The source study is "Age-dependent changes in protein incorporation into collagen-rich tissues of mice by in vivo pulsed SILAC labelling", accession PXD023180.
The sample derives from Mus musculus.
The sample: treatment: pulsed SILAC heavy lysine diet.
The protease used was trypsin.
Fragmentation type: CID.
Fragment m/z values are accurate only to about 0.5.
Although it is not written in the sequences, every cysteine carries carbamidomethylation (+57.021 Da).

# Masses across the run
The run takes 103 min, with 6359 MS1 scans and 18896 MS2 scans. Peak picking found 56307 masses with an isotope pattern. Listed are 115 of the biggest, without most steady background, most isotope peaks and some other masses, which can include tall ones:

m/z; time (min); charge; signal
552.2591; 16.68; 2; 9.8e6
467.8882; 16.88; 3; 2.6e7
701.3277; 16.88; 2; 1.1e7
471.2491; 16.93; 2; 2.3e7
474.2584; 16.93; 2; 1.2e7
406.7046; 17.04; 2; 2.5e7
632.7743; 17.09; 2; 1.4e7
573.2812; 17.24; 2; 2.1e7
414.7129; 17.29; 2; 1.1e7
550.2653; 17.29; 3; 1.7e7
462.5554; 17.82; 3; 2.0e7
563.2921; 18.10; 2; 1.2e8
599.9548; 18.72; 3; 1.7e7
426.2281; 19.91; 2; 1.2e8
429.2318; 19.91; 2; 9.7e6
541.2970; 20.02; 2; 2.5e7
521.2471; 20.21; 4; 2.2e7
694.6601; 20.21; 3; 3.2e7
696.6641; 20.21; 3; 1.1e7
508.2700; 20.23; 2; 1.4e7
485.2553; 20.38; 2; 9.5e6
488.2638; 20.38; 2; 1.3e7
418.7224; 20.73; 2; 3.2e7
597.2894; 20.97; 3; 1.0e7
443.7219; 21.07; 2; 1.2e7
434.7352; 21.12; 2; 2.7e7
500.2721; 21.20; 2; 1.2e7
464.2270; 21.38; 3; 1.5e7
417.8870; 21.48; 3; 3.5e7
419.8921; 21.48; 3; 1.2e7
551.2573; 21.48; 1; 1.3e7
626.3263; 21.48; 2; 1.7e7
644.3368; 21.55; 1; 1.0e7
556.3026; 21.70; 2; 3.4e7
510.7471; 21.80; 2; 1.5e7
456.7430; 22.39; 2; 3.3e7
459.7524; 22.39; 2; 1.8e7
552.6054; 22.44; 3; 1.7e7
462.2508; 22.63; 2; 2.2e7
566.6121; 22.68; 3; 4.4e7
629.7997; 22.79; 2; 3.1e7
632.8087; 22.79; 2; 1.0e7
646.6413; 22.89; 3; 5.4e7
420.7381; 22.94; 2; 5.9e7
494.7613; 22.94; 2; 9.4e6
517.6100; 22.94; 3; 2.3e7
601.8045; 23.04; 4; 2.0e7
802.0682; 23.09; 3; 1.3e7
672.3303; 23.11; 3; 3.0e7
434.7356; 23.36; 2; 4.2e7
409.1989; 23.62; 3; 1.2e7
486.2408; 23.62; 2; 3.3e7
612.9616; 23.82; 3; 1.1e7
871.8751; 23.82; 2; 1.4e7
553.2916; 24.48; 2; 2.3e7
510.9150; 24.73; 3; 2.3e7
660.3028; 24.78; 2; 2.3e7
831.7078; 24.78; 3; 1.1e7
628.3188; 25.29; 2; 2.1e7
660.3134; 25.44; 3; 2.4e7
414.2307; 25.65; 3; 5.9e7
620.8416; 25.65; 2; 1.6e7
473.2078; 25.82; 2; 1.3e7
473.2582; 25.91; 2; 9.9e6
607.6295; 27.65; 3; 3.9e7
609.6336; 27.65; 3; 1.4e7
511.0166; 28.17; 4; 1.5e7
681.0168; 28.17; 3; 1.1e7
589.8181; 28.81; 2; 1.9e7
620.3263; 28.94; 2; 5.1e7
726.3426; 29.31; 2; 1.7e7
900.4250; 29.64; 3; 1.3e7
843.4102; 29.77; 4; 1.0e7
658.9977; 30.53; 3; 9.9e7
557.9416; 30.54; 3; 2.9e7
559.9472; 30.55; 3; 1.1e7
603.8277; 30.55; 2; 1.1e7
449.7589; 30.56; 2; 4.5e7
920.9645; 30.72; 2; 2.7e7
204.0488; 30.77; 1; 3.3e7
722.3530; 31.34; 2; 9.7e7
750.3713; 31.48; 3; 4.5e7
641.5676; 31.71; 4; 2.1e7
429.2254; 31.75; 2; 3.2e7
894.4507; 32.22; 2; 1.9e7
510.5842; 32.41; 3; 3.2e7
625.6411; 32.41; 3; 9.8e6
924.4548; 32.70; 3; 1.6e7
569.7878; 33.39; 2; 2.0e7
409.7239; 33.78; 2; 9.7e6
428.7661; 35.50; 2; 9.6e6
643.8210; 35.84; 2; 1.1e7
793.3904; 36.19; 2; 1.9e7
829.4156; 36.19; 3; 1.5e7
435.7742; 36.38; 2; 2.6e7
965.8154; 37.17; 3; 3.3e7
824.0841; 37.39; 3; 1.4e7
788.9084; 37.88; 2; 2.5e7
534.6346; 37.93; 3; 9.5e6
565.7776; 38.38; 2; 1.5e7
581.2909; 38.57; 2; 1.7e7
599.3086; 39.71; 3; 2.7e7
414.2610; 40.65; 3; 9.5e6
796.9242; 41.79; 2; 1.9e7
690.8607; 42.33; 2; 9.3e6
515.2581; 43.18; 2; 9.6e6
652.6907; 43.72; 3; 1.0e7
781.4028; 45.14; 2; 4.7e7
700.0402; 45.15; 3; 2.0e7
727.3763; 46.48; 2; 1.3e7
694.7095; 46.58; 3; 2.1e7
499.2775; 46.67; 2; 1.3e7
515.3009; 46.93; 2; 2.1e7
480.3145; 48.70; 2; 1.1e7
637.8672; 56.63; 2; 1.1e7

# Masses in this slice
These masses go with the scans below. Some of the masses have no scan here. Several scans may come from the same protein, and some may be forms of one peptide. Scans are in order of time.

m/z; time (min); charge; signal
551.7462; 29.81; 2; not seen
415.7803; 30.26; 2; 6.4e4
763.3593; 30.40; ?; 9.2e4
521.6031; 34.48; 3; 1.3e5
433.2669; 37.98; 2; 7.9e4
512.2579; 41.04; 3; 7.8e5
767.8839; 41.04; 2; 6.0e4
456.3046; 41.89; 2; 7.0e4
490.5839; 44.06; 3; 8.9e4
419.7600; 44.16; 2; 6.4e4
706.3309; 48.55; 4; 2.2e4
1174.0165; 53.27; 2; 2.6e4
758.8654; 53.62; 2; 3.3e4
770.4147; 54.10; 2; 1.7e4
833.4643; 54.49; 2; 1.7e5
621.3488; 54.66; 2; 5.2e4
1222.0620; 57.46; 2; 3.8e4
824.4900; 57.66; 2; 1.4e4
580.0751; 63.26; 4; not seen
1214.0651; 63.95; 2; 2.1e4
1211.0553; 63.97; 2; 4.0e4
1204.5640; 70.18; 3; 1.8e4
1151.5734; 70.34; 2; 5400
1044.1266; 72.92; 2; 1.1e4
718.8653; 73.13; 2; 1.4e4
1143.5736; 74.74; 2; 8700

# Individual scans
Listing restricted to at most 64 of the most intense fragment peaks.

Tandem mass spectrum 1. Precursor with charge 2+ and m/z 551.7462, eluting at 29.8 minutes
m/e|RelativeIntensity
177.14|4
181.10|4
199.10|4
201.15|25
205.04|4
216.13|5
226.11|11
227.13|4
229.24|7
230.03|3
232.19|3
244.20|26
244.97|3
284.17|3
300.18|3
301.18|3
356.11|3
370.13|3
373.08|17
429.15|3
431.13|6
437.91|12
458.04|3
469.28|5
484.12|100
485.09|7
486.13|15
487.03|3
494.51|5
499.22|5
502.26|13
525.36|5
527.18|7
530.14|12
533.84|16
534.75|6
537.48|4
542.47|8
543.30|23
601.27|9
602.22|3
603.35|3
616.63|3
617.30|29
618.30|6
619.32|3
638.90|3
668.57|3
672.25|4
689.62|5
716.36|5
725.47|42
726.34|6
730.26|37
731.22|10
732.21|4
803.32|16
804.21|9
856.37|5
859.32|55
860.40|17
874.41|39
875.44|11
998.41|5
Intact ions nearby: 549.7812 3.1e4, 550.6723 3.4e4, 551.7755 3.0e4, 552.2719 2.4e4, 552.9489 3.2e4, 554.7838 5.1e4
Identified fragments:
y2	300.18
y3	431.13
y4	502.26
y5	617.30
y6	730.26
y7	859.32
b2	244.20
b3	373.08
b4	486.13
b5	601.27
b6	672.25
b7	803.32
b2-H2O	226.11
b3-NH3	356.11
b4-NH3	469.28
a2	216.13
b4 isotope	487.03
b5 isotope	602.22
y5 isotope	618.30
y6 isotope	731.22
b7 isotope	804.21
y7 isotope	860.40
Possible peptides:
1. NEELDAMM[Oxidation]K[Label:13C(6)] (0.85)
2. NEELDAM[Oxidation]MK[Label:13C(6)] (0.15)

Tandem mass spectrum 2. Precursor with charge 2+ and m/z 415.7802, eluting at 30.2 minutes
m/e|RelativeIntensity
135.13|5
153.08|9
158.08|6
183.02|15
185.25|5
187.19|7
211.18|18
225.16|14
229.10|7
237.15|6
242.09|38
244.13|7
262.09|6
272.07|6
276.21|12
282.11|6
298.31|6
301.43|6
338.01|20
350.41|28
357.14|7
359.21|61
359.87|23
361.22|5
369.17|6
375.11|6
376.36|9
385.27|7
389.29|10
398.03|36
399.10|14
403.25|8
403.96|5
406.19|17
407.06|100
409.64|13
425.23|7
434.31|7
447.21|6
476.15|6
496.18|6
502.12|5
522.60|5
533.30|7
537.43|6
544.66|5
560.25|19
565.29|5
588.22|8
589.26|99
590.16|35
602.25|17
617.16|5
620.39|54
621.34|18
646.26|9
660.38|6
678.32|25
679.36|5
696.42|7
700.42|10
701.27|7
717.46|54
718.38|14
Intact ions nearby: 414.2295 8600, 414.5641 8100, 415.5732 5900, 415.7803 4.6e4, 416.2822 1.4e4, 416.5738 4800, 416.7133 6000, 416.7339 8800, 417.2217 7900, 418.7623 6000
Identified fragments:
y1	153.08
y3	434.31
y4	533.30
y5	620.39
y6	717.46
y6 2+	359.21
b2	211.18
b3	298.31
b6	678.32
y1-H2O	135.13
y6-NH3	700.42
y6-H2O 2+	350.41
b6-H2O	660.38
a2	183.02
precursor-H2O 2+	407.06
y5 isotope	621.34
b6 isotope	679.36
y6 isotope	718.38
Possible peptides:
1. LPSVFK[Label:13C(6)]K[Label:13C(6)] (0.99)

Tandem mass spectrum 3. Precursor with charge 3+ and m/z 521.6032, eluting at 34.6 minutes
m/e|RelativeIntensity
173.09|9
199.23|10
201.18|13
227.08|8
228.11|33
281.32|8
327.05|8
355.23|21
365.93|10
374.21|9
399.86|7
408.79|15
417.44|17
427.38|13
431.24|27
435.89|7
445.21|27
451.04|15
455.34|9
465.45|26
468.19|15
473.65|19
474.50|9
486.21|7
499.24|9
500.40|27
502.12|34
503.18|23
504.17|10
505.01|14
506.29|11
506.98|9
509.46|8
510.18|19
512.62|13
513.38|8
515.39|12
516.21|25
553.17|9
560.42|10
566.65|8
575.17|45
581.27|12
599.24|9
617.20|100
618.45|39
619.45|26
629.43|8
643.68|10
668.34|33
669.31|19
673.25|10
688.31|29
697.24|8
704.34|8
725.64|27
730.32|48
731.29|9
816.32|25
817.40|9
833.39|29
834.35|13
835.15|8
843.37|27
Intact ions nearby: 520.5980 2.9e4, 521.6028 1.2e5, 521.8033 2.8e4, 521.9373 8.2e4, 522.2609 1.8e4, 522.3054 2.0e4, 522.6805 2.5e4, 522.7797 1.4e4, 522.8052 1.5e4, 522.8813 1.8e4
Relative to scan 1, the neutral mass is about 460.31 Da heavier. Shared peaks include that scan's y3, y4, y5 and y6. Shifted by that mass: that scan's b2 to 704.34 (b6 here), b3 to 833.39 (b7 here).
Identified fragments:
y3	431.24
y4	502.12
y5	617.20
y6	730.32
y6 2+	365.93
y11 2+	668.34
b2	228.11
b5	575.17
b6	704.34
b7	833.39
b7 2+	417.44
b8 2+	473.65
y5-H2O	599.24
y6 isotope	731.29
b7 isotope	834.35
Possible peptides:
1. LNVK[Label:13C(6)]NEELDAMM[Oxidation]K[Label:13C(6)] (0.50)
2. LNVK[Label:13C(6)]NEELDAM[Oxidation]MK[Label:13C(6)] (0.50)

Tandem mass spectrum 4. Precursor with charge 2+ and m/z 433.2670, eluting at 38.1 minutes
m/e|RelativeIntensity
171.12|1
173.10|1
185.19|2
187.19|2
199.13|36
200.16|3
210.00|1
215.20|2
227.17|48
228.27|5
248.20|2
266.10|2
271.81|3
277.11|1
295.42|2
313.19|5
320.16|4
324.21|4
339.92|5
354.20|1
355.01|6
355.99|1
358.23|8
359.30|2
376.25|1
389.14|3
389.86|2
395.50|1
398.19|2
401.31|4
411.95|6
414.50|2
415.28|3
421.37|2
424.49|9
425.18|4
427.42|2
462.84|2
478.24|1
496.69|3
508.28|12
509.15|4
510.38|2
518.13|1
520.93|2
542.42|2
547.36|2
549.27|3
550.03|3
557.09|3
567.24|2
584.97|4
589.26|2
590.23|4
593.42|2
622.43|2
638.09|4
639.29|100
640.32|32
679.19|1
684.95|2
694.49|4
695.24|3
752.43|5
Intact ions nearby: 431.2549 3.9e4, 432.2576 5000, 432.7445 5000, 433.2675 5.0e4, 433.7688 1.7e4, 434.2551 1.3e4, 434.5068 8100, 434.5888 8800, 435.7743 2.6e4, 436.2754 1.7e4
Identified fragments:
y3	324.21
y5	508.28
y6	639.29
y6 2+	320.16
y7	752.43
b2	227.17
b3	358.23
b5	542.42
a2	199.13
precursor-H2O 2+	424.49
b3 isotope	359.30
y5 isotope	509.15
y6 isotope	640.32
Possible peptides:
1. ILMAINGK[Label:13C(6)] (0.98)

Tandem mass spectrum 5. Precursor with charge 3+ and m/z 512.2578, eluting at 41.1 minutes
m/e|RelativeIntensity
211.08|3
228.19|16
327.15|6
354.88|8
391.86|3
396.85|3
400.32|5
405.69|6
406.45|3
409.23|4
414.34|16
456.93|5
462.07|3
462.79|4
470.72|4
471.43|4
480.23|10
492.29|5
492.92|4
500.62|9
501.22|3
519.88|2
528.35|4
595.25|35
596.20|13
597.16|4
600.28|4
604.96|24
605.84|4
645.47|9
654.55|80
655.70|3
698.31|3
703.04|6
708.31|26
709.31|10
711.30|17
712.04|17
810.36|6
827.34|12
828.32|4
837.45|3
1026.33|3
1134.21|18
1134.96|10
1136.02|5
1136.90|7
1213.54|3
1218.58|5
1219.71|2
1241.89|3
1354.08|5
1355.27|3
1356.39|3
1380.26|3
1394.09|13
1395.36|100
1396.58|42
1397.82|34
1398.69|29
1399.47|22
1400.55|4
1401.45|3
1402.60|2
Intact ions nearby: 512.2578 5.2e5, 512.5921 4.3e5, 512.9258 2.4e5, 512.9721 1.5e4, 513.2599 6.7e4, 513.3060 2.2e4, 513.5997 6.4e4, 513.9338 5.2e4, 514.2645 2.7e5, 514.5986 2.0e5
Identified fragments:
y3	409.23
y4	480.23
y5	595.25
y6	708.31
y6 2+	354.88
y7	837.45
y10 2+	604.96
y11 2+	654.55
y12 2+	711.30
b3	327.15
b6	698.31
b7	827.34
b7 2+	414.34
b8 2+	470.72
b9 2+	528.35
y11-H2O 2+	645.47
b2-NH3	211.08
b7-NH3	810.36
b2 or b4 2+	228.19
y5 isotope	596.20
y6 isotope	709.31
b7 isotope	828.32
Possible peptides:
1. LNVKNEELDAMMK (0.99)

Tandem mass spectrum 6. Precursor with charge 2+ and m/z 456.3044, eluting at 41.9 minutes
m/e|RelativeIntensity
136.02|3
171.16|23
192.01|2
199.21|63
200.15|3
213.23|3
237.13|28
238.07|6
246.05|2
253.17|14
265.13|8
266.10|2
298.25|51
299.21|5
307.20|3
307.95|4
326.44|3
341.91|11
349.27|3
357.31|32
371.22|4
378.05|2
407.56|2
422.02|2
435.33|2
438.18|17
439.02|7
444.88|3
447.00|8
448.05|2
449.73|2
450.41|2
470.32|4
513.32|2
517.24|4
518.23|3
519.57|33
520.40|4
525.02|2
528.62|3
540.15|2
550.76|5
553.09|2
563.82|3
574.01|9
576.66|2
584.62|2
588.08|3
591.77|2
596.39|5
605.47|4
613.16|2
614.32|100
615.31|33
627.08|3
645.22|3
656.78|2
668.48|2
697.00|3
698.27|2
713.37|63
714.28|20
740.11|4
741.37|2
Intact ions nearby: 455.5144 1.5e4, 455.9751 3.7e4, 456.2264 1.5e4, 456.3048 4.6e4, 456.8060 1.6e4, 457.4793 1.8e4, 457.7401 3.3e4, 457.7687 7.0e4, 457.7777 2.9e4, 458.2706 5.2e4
Identified fragments:
y3	307.20
y5	517.24
y6	614.32
y7	713.37
y7 2+	357.31
b2	199.21
b3	298.25
b6	605.47
y1-NH3	136.02
b8-H2O	741.37
a2	171.16
y6 isotope	615.31
y7 isotope	714.28
Possible peptides:
1. VVVPPLPGK[Label:13C(6)] (0.95)

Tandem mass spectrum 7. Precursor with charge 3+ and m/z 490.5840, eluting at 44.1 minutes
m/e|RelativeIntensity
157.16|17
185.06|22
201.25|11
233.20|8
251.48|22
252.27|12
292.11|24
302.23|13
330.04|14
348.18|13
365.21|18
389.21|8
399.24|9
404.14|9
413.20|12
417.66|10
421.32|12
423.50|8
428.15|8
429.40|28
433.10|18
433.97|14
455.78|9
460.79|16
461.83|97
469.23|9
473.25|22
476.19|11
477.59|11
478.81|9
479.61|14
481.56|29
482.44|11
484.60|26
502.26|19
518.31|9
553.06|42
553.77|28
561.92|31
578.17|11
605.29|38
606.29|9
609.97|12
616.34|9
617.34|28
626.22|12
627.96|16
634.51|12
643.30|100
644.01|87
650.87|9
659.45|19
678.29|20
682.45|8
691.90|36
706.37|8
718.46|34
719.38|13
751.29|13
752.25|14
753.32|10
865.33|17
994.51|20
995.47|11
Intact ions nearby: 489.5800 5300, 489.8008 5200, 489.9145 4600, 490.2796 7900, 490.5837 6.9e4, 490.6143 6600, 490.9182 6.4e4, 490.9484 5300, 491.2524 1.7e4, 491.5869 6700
Identified fragments:
y3	365.21
y4	502.26
y5	617.34
y6	718.46
y7	865.33
y8	994.51
y9 2+	561.92
y10 2+	643.30
y11 2+	691.90
y11 3+	461.83
b2	185.06
b4	476.19
b5	605.29
b6	752.25
b9 2+	553.06
b10 2+	609.97
b11 2+	659.45
b3-H2O	330.04
a2	157.16
b3 or y3-NH3	348.18
b5 isotope	606.29
y6 isotope	719.38
y8 isotope	995.47
Possible peptides:
1. SPYQEFTDHLVK[Label:13C(6)] (0.99)

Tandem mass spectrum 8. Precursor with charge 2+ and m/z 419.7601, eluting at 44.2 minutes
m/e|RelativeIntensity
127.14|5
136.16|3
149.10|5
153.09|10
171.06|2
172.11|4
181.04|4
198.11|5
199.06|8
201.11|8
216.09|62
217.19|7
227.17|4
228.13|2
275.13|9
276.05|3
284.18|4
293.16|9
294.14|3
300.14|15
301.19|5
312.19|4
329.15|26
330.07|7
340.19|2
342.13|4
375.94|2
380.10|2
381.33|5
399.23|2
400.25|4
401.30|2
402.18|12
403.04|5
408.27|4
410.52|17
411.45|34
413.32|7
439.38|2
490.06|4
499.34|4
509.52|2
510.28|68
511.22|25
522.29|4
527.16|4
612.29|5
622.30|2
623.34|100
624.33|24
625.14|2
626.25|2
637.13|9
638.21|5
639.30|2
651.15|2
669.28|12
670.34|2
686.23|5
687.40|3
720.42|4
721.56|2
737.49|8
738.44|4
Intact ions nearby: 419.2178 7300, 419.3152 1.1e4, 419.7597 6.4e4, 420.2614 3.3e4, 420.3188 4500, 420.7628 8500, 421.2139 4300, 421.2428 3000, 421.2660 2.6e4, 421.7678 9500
Identified fragments:
y1	153.09
y2	300.14
y3	413.32
y4	510.28
y5	623.34
y6	737.49
b2	216.09
b3	329.15
y1-NH3	136.16
y6-NH3	720.42
b2-H2O	198.11
b2-NH3	199.06
b4-H2O	408.27
b5-NH3	522.29
b6-NH3	669.28
precursor-H2O 2+	410.52
y4 isotope	511.22
y5 isotope	624.33
b6-NH3 isotope	670.34
y6-NH3 isotope	721.56
y6 isotope	738.44
Possible peptides:
1. TNLPIFK[Label:13C(6)] (0.99)

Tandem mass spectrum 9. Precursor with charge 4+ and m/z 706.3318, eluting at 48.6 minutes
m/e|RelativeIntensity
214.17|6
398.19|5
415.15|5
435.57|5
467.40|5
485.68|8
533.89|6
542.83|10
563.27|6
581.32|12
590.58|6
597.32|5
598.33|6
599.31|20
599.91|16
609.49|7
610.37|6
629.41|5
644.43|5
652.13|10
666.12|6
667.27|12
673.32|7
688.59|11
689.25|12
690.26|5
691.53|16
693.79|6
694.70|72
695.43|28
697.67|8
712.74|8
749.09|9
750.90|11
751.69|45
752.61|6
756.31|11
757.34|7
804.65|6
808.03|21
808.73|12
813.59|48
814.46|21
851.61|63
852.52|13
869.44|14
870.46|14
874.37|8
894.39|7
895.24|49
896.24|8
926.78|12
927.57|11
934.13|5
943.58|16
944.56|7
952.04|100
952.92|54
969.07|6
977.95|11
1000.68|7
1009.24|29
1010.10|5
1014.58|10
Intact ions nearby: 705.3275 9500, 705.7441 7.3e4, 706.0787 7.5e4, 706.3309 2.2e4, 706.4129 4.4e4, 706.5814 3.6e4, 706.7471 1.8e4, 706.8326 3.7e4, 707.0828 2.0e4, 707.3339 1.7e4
Identified fragments:
y8	874.37
y13 2+	691.53
y14 2+	749.09
y17 2+	926.78
y18 2+	977.95
y18 3+	652.13
b7	756.31
b8	869.44
b9 2+	485.68
b19-H2O 2+	1014.58
b10 2+ or y15 3+	542.83
b11 2+ or y11 2+	599.31
y15 2+ or b15 2+	813.59
Possible peptides:
1. THSDSDILTNIEDPSSHVPEFSSSSK[Label:13C(6)] (0.70)
2. another sequence or form (0.30)

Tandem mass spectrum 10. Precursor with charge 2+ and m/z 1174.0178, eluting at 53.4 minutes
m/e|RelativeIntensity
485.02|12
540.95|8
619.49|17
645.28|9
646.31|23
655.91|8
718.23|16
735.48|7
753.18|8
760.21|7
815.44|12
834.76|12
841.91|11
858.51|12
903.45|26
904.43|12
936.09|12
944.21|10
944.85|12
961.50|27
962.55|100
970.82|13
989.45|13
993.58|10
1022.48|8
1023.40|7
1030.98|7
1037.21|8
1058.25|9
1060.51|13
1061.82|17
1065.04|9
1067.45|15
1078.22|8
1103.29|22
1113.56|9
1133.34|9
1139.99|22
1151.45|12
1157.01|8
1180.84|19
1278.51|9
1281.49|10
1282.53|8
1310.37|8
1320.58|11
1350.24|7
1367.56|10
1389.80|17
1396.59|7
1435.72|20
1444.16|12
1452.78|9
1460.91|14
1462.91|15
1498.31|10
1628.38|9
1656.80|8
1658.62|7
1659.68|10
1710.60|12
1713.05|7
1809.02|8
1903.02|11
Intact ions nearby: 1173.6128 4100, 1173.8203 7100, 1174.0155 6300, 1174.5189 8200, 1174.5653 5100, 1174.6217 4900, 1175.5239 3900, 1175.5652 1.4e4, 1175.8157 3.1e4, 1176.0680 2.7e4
Identified fragments:
y5	619.49
y6	718.23
y8	903.45
y12	1396.59
b16-H2O	1710.60
b12 or y11	1281.49
y8 isotope	904.43
Possible peptides:
1. GDFANANNFDNTYGQVSEDLR (0.65)
2. another sequence or form (0.35)

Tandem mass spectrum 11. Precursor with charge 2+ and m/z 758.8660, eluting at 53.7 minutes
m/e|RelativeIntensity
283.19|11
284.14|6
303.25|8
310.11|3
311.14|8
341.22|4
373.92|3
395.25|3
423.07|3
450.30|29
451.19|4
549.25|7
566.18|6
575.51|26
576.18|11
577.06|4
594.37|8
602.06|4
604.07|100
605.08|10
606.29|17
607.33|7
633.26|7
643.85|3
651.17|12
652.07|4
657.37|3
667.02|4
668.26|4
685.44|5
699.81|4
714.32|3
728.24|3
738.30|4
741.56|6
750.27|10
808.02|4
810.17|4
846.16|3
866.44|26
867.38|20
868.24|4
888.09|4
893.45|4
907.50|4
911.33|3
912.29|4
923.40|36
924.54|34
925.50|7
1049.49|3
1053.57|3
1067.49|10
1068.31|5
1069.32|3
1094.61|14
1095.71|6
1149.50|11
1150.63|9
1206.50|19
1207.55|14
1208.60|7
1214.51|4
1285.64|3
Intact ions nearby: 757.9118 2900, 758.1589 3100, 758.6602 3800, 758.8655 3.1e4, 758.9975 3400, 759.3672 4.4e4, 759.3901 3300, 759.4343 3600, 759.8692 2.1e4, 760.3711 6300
Identified fragments:
y3	303.25
y4	450.30
y5	549.25
y6	606.29
y8	866.44
y9	923.40
y11	1149.50
y11 2+	575.51
y12	1206.50
y12 2+	604.07
y13 2+	685.44
b2	311.14
b5	594.37
b6	651.17
b8	911.33
b10	1067.49
b11	1214.51
b12	1285.64
b5-H2O	576.18
b6-H2O	633.26
b8-H2O	893.45
b10-H2O	1049.49
a2	283.19
a5	566.18
y4 isotope	451.19
b5-H2O isotope	577.06
y6 isotope	607.33
b6 isotope	652.07
b10 isotope	1068.31
y11 isotope	1150.63
y12 isotope	1207.55
Possible peptides:
1. FYGPEGPYGVFAGR (0.99)

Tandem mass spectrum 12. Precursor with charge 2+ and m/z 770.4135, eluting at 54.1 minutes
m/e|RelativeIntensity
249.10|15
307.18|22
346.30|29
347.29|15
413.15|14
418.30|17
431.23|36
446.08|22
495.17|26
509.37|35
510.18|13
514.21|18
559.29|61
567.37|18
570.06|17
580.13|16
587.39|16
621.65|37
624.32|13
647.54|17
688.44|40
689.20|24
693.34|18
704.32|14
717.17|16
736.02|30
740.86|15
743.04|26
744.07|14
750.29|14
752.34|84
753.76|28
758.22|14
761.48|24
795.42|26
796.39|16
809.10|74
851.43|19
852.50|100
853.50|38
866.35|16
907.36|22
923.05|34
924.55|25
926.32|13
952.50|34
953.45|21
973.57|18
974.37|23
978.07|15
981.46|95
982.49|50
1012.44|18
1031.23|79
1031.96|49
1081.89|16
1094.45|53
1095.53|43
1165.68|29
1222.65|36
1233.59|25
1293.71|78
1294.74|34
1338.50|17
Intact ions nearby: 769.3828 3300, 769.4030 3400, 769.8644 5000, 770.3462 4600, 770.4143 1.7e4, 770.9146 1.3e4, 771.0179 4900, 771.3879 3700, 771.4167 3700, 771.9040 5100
Identified fragments:
y3	307.18
y5	567.37
y7	795.42
y8	852.50
y9	981.46
y10	1094.45
y11	1165.68
y12	1222.65
y13	1293.71
y13 2+	647.54
b5	446.08
b6	559.29
b7	688.44
b10	973.57
b12	1233.59
precursor-H2O 2+	761.48
y7 isotope	796.39
y8 isotope	853.50
y9 isotope	982.49
y10 isotope	1095.53
y13 isotope	1294.74
Possible peptides:
1. VM[Oxidation]AGALEGDLFIGPK[Label:13C(6)] (0.50)
2. VM[Oxidation]AGALEGDIFIGPK[Label:13C(6)] (0.50)

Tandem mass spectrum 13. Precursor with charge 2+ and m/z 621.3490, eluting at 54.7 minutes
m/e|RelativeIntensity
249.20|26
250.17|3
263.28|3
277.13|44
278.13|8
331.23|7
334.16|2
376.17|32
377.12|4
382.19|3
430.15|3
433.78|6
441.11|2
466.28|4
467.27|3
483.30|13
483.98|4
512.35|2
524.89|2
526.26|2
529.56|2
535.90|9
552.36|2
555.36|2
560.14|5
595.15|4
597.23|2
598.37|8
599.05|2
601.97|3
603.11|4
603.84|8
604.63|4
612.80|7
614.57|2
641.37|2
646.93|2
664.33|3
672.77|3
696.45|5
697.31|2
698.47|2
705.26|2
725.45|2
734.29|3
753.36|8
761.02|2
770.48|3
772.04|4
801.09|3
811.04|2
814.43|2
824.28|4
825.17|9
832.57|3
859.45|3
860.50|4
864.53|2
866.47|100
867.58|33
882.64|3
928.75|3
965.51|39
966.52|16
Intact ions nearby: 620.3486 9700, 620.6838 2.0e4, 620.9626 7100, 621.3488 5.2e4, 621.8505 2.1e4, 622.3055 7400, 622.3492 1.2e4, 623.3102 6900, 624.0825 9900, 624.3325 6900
Identified fragments: none
Possible peptides: not identified

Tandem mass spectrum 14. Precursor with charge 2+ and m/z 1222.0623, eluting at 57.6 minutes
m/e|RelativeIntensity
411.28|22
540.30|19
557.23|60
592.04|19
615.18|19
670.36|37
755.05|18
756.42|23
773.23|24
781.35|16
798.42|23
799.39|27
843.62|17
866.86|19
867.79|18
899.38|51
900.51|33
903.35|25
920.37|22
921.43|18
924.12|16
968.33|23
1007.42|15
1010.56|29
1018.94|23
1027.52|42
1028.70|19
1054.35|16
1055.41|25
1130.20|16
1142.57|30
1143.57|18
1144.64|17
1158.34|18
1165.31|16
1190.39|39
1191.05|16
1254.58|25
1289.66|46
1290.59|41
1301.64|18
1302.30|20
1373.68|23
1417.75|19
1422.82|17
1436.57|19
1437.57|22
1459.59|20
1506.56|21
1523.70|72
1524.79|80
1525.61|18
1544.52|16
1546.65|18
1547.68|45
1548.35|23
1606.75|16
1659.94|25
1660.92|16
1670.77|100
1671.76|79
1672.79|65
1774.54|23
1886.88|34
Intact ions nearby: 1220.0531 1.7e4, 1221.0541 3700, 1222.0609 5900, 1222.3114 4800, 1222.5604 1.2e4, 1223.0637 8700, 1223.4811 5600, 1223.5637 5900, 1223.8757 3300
Identified fragments:
y4	557.23
y5	670.36
y6	798.42
y7	899.38
y8	1027.52
y9	1142.57
y10	1289.66
y11	1436.57
y12	1523.70
y13	1670.77
b9	773.23
b10	920.37
b11	1007.42
b13	1301.64
b15	1544.52
b18	1886.88
y3-H2O	411.28
y4-NH3	540.30
y6-NH3	781.35
y8-NH3	1010.56
b9-NH3	756.42
b10-NH3	903.35
y7 isotope	900.51
y8 isotope	1028.70
y9 isotope	1143.57
y10 isotope	1290.59
y12 isotope	1524.79
y13 isotope	1671.76
Possible peptides:
1. AGAEGSSNVFSM[Oxidation]FDQTQIQEFK[Label:13C(6)] (0.99)

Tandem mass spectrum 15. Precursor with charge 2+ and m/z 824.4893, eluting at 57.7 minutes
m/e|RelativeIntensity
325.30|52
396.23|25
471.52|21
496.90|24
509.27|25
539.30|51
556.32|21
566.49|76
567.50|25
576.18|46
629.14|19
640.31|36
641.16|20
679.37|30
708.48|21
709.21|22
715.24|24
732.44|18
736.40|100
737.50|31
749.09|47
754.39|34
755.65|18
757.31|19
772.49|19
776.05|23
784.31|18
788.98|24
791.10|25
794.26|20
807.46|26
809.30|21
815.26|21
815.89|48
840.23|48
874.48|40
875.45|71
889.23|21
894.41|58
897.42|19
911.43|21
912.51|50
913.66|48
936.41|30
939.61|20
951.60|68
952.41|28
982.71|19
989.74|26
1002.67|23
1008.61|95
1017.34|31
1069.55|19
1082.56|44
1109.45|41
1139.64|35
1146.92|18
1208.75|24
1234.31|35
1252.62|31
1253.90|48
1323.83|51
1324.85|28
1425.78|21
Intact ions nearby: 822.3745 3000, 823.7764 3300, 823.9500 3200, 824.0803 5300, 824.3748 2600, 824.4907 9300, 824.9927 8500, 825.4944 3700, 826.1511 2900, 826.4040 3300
Identified fragments:
y3	325.30
y4	396.23
y5	509.27
y6	566.49
y8	736.40
y10	894.41
y11	951.60
y12	1008.61
y13	1109.45
y14	1208.75
b6	539.30
b7	640.31
b9	754.39
b11	912.51
b13	1082.56
b14	1139.64
b15	1252.62
b16	1323.83
b10-H2O	807.46
y7 or b8-H2O	679.37
precursor-H2O 2+	815.89
y6 isotope	567.50
b7 isotope	641.16
y8 isotope	737.50
y11 isotope	952.41
b16 isotope	1324.85
Possible peptides:
1. GLVAVVTGGASGLGLATAK[Label:13C(6)] (0.99)

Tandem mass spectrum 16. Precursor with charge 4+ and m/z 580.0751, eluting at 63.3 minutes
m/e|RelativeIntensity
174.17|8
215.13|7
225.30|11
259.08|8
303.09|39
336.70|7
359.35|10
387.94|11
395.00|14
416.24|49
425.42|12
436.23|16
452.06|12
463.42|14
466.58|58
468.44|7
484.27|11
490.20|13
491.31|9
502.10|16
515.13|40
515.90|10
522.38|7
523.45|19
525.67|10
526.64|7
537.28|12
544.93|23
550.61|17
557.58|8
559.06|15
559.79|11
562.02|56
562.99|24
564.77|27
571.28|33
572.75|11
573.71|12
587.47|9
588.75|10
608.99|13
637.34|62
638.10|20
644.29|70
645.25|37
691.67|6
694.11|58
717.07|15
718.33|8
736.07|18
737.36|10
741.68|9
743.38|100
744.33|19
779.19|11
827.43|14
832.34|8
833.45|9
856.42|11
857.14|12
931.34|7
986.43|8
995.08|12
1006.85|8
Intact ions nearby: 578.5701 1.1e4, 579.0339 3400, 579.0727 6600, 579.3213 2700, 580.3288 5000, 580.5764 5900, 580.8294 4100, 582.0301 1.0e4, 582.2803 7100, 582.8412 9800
Identified fragments:
y4	436.23
y13 2+	694.11
y14 2+	743.38
b8	832.34
b9	931.34
b9 2+	466.58
b11 2+	573.71
b16 2+	827.43
b7 2+ or b4-NH3	359.35
y12 2+ or b13 2+	637.34
Possible peptides:
1. LK[Label:13C(6)]GADPEDVITGAFK[Label:13C(6)]VLDPEGK[Label:13C(6)] (0.99)

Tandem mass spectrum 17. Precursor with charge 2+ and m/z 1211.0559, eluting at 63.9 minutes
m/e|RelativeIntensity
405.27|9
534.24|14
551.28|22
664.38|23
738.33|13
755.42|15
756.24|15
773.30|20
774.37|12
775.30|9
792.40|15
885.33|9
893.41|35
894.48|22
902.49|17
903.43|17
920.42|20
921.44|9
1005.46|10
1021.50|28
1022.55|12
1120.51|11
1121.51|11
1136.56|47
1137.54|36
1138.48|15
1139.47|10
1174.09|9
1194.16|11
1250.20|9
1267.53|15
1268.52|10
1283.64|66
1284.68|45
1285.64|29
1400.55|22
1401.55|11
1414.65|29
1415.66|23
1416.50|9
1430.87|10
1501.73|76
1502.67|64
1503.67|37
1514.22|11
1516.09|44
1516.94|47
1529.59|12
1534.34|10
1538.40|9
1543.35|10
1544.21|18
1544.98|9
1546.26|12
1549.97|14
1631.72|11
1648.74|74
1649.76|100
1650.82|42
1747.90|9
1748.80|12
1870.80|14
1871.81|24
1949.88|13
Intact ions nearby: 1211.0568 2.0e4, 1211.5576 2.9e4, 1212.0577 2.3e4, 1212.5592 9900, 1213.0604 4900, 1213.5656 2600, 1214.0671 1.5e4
Against scan 14, the neutral mass is about 22.01 Da lighter. Recurring here: scan 14's b9 and b10. Moved by the same mass: that scan's y11 to 1414.65, y12 to 1501.73, y13 to 1648.74.
Identified fragments:
y4	551.28
y5	664.38
y6	792.40
y7	893.41
y8	1021.50
y9	1136.56
y10	1283.64
y11	1414.65
y12	1501.73
y13	1648.74
y14	1747.90
b9	773.30
b10	920.42
b14	1400.55
b18	1870.80
y3-H2O	405.27
y4-NH3	534.24
y13-NH3	1631.72
b9-H2O	755.42
b10-H2O	902.49
b10-NH3	903.43
b12-H2O	1120.51
b12-NH3	1121.51
b13-H2O	1267.53
y7 isotope	894.48
b10 isotope	921.44
y8 isotope	1022.55
y9 isotope	1137.54
y10 isotope	1284.68
b14 isotope	1401.55
y11 isotope	1415.66
y12 isotope	1502.67
y14 isotope	1748.80
Possible peptides:
1. AGAEGSSNVFSMFDQTQIQEFK (0.99)

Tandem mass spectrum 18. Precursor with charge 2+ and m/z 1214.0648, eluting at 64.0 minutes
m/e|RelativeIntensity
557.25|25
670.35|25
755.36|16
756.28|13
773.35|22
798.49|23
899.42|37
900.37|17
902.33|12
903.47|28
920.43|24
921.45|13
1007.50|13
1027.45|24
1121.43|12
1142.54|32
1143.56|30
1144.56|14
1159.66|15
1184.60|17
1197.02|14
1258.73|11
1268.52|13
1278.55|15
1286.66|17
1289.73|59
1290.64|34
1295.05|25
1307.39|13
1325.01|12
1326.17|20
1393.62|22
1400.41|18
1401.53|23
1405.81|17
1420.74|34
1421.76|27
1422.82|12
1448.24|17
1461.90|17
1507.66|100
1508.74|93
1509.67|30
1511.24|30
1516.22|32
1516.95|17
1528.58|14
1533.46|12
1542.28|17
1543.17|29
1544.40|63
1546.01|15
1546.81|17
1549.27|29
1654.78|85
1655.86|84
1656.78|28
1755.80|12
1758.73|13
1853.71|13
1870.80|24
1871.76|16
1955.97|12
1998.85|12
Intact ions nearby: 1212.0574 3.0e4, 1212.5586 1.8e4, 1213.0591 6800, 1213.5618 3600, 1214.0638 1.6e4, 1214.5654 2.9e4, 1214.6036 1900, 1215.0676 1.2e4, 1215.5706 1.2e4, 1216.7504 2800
Relative to scan 17, the neutral mass is about 6.02 Da heavier. Recurring here: scan 17's b9, b10, b14 and b18. Shifted by that mass: scan 17's y4 to 557.25, y5 to 670.35, y6 to 798.49, y7 to 899.42, y8 to 1027.45.
Identified fragments:
y4	557.25
y5	670.35
y6	798.49
y7	899.42
y8	1027.45
y9	1142.54
y10	1289.73
y11	1420.74
y12	1507.66
y13	1654.78
b9	773.35
b10	920.43
b11	1007.50
b14	1400.41
b15	1528.58
b18	1870.80
b19	1998.85
b9-H2O	755.36
b10-H2O	902.33
b10-NH3	903.47
b12-NH3	1121.43
b13-NH3	1268.52
b18-NH3	1853.71
y7 isotope	900.37
b10 isotope	921.45
y10 isotope	1290.64
y11 isotope	1421.76
y12 isotope	1508.74
y13 isotope	1655.86
b18 isotope	1871.76
Possible peptides:
1. AGAEGSSNVFSMFDQTQIQEFK[Label:13C(6)] (0.99)

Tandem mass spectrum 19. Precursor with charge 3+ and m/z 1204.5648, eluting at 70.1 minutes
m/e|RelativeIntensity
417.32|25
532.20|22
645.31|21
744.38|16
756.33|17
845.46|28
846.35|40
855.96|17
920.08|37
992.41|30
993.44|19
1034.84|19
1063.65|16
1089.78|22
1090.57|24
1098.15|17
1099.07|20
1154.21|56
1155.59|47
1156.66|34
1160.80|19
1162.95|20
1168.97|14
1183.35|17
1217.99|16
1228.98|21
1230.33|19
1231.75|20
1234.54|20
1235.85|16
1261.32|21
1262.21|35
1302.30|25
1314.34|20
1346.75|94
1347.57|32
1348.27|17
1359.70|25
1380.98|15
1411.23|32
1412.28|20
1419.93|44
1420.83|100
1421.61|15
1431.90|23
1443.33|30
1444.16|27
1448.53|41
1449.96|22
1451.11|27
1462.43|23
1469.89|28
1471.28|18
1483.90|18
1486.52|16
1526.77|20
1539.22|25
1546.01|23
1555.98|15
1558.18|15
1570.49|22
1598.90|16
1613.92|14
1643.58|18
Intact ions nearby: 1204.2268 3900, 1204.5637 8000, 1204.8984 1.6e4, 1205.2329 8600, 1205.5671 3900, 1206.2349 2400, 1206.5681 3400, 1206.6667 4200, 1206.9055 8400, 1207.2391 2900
Identified fragments:
y3	417.32
y4	532.20
y5	645.31
y6	744.38
y7	845.46
y8	992.41
y18 2+	1098.15
y19 2+	1155.59
y20 2+	1228.98
y23 2+	1419.93
b12	1154.21
b27 2+	1483.90
y9 or b20-H2O 2+	1063.65
y8 isotope	993.44
Possible peptides:
1. AGAEGSSNVFSM[Oxidation]FDQTQIQEFKEAFTVIDQNR as its M+1 isotope (0.75)
2. AGAEGSSNVFSM[Oxidation]FDQTQ[Deamidated]IQEFKEAFTVIDQNR (0.05)
3. AGAEGSSNVFSM[Oxidation]FDQTQIQ[Deamidated]EFKEAFTVIDQNR (0.05)
4. another sequence or form (0.15)

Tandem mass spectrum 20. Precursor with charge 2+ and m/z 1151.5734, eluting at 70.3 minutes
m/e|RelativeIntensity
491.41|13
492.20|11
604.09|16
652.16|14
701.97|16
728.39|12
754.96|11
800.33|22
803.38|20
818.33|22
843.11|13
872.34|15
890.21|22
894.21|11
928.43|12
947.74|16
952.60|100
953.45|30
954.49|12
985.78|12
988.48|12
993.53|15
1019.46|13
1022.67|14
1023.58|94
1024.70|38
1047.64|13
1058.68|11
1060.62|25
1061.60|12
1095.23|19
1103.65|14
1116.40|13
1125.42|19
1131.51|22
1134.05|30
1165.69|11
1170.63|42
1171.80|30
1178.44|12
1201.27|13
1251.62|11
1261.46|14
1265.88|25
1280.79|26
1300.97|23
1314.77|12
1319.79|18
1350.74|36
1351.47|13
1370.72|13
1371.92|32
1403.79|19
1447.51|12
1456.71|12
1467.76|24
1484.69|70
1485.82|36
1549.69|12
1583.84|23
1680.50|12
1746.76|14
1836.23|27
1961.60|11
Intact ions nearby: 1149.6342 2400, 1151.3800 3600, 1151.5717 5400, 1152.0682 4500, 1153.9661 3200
Identified fragments:
y8	952.60
y9	1023.58
y10	1170.63
y12	1370.72
y13	1484.69
y14	1583.84
b7	818.33
b12	1350.74
b13	1447.51
y13-NH3	1467.76
b7-H2O	800.33
b11-H2O	1261.46
y8 isotope	953.45
y9 isotope	1024.70
y10 isotope	1171.80
y13 isotope	1485.82
Possible peptides:
1. DM[Oxidation]DLIDVNEAFAPQFLSVQK[Label:13C(6)] (0.99)

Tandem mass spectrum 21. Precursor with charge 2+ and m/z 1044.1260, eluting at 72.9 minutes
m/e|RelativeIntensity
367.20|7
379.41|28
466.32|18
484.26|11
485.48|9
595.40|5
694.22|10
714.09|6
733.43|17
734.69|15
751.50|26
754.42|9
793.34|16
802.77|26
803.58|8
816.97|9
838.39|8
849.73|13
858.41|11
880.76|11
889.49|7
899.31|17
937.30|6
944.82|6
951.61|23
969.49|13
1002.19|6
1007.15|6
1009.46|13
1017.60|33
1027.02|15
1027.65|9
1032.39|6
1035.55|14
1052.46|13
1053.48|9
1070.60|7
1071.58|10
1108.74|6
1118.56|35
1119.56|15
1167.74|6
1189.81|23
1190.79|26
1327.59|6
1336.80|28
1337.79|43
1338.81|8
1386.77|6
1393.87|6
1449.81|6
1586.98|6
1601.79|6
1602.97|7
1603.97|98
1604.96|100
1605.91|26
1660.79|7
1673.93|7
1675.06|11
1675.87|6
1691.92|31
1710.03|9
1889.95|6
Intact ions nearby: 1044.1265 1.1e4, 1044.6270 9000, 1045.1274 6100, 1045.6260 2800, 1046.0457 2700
Identified fragments:
y3	379.41
y6	694.22
y9	1017.60
y10	1118.56
y11	1189.81
y11 2+	595.40
y12	1336.80
y13	1449.81
y14 2+	754.42
y15	1603.97
y15 2+	802.77
y16	1675.06
y16 2+	838.39
b5	484.26
b8	751.50
b10	969.49
b11	1070.60
b12	1167.74
b14	1393.87
y15-NH3	1586.98
b5-H2O	466.32
b8-H2O	733.43
b10-H2O	951.61
b11-H2O	1052.46
b11-H2O isotope	1053.48
y10 isotope	1119.56
y15 isotope	1604.96
y16 isotope	1675.87
Possible peptides:
1. VVTIAPGLFATPLLTTLPEK[Label:13C(6)] (0.99)

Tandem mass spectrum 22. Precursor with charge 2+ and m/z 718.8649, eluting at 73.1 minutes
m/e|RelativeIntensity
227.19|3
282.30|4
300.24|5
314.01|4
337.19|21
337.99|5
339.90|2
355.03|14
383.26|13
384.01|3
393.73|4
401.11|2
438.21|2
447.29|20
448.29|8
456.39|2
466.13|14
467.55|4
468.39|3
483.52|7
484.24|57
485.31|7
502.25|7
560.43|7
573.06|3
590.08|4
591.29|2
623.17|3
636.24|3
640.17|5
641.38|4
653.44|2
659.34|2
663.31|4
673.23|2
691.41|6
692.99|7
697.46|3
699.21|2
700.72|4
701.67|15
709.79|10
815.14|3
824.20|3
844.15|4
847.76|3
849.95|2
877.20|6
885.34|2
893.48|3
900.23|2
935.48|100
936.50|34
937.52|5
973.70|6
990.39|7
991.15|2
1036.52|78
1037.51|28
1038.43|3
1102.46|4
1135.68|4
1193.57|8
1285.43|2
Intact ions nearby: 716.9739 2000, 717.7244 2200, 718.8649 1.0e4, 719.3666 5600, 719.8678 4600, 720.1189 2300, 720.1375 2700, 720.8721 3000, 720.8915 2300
Identified fragments:
y2	300.24
y3	447.29
y4	560.43
y5	691.41
y7	935.48
y8	1036.52
y9	1135.68
b4	401.11
b5	502.25
b9	990.39
b2-H2O	227.19
b4-H2O	383.26
b5-H2O	484.24
precursor-H2O 2+	709.79
y3 isotope	448.29
b5-H2O isotope	485.31
y7 isotope	936.50
y8 isotope	1037.51
Possible peptides:
1. EDGVTPFMIFFK[Label:13C(6)] (0.99)

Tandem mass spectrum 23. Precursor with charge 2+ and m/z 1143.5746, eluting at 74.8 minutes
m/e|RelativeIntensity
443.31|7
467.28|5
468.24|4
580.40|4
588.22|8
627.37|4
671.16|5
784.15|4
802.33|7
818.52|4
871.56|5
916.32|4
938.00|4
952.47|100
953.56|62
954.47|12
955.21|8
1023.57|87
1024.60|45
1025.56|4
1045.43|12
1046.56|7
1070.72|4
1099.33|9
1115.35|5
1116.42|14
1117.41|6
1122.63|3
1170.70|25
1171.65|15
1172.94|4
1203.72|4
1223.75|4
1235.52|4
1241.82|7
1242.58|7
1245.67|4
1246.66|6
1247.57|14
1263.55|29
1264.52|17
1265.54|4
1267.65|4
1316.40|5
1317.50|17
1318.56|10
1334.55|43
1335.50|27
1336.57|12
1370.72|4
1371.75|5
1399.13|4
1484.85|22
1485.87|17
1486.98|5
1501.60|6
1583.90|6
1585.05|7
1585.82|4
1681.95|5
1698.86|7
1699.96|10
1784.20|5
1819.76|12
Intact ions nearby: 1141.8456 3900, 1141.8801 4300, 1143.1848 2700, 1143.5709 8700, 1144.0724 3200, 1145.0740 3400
Relative to scan 20, the neutral mass is about 16.00 Da lighter. The peaks in common include that scan's y8, y9, y10, y12, y13 and y14. Shifted by that mass: scan 20's b7 to 802.33, b12 to 1334.55.
Identified fragments:
y4	467.28
y5	580.40
y8	952.47
y9	1023.57
y10	1170.70
y11	1241.82
y12	1370.72
y13	1484.85
y14	1583.90
y15	1698.86
b5	588.22
b7	802.33
b8	916.32
b9	1045.43
b10	1116.42
b11	1263.55
b12	1334.55
b16	1819.76
y11-H2O	1223.75
b10-NH3	1099.33
b11-H2O	1245.67
b11-NH3	1246.66
b12-NH3	1317.50
a11	1235.52
y8 isotope	953.56
y9 isotope	1024.60
b9 isotope	1046.56
b10 isotope	1117.41
y10 isotope	1171.65
b11 isotope	1264.52
b12-NH3 isotope	1318.56
b12 isotope	1335.50
y13 isotope	1485.87
y14 isotope	1585.05
Possible peptides:
1. DMDLIDVNEAFAPQFLSVQK[Label:13C(6)] (0.99)

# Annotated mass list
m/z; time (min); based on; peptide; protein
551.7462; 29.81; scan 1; NEELDAMM[Oxidation]K[Label:13C(6)] (site uncertain); Myl11
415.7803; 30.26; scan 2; LPSVFK[Label:13C(6)]K[Label:13C(6)]; Acaa2
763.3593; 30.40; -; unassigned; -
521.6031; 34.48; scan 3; LNVK[Label:13C(6)]NEELDAMM[Oxidation]K[Label:13C(6)] (site uncertain); Myl11
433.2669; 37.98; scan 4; ILMAINGK[Label:13C(6)]; Pgrmc1
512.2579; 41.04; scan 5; LNVKNEELDAMMK; Myl11
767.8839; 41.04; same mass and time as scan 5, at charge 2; LNVKNEELDAMMK; Myl11
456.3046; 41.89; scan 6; VVVPPLPGK[Label:13C(6)]; Snx3
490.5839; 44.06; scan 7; SPYQEFTDHLVK[Label:13C(6)]; Rps2
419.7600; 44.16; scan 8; TNLPIFK[Label:13C(6)]; Snx3 (or a close relative)
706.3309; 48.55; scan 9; THSDSDILTNIEDPSSHVPEFSSSSK[Label:13C(6)] (uncertain); Fga, if the peptide is right
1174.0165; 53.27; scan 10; GDFANANNFDNTYGQVSEDLR (uncertain); Fga, if the peptide is right
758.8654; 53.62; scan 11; FYGPEGPYGVFAGR; Pgrmc1
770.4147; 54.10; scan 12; VM[Oxidation]AGALEGDLFIGPK[Label:13C(6)] (I or L uncertain); Actr1a (or a close relative)
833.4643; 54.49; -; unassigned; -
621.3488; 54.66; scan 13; unassigned; -
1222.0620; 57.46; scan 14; AGAEGSSNVFSM[Oxidation]FDQTQIQEFK[Label:13C(6)]; Myl11
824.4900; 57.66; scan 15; GLVAVVTGGASGLGLATAK[Label:13C(6)]; a variant or close relative of Hsd17b10
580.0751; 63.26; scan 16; LK[Label:13C(6)]GADPEDVITGAFK[Label:13C(6)]VLDPEGK[Label:13C(6)]; Myl11
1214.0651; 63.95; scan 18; AGAEGSSNVFSMFDQTQIQEFK[Label:13C(6)]; Myl11
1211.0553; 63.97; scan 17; AGAEGSSNVFSMFDQTQIQEFK; Myl11
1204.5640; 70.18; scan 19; AGAEGSSNVFSM[Oxidation]FDQTQIQEFKEAFTVIDQNR as its M+1 isotope (modification uncertain); Myl11
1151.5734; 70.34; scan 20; DM[Oxidation]DLIDVNEAFAPQFLSVQK[Label:13C(6)]; Acaa2
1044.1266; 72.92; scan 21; VVTIAPGLFATPLLTTLPEK[Label:13C(6)]; Hsd17b10
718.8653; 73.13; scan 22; EDGVTPFMIFFK[Label:13C(6)]; Tpt1
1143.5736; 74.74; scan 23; DMDLIDVNEAFAPQFLSVQK[Label:13C(6)]; Acaa2

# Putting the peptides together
- Scans 1, 3, 5, 14, 16, 17, 18 and 19: 5 peptides of Myosin regulatory light chain 11 (Myl11, P97457). These scans cover residues 10-41, 60-72 and 91-112 of its 169 residues.
- Scans 2, 20 and 23: 2 peptides of 3-ketoacyl-CoA thiolase, mitochondrial (Acaa2, Q8BWT1). These scans cover residues 235-241 and 313-332 of its 397 residues.
- Scans 4 and 11: 2 peptides of Membrane-associated progesterone receptor component 1 (Pgrmc1, O55022). These scans cover residues 89-96 and 106-119 of its 195 residues.
- Scans 6 and 8: 2 peptides of Sorting nexin-3 (Snx3, O70492). These scans cover residues 55-61 and 87-95 of its 162 residues. 1 of the peptides could also come from a close relative.
- Scans 15 and 21: 2 peptides of 3-hydroxyacyl-CoA dehydrogenase type-2 (Hsd17b10, O08756) or of its close relatives.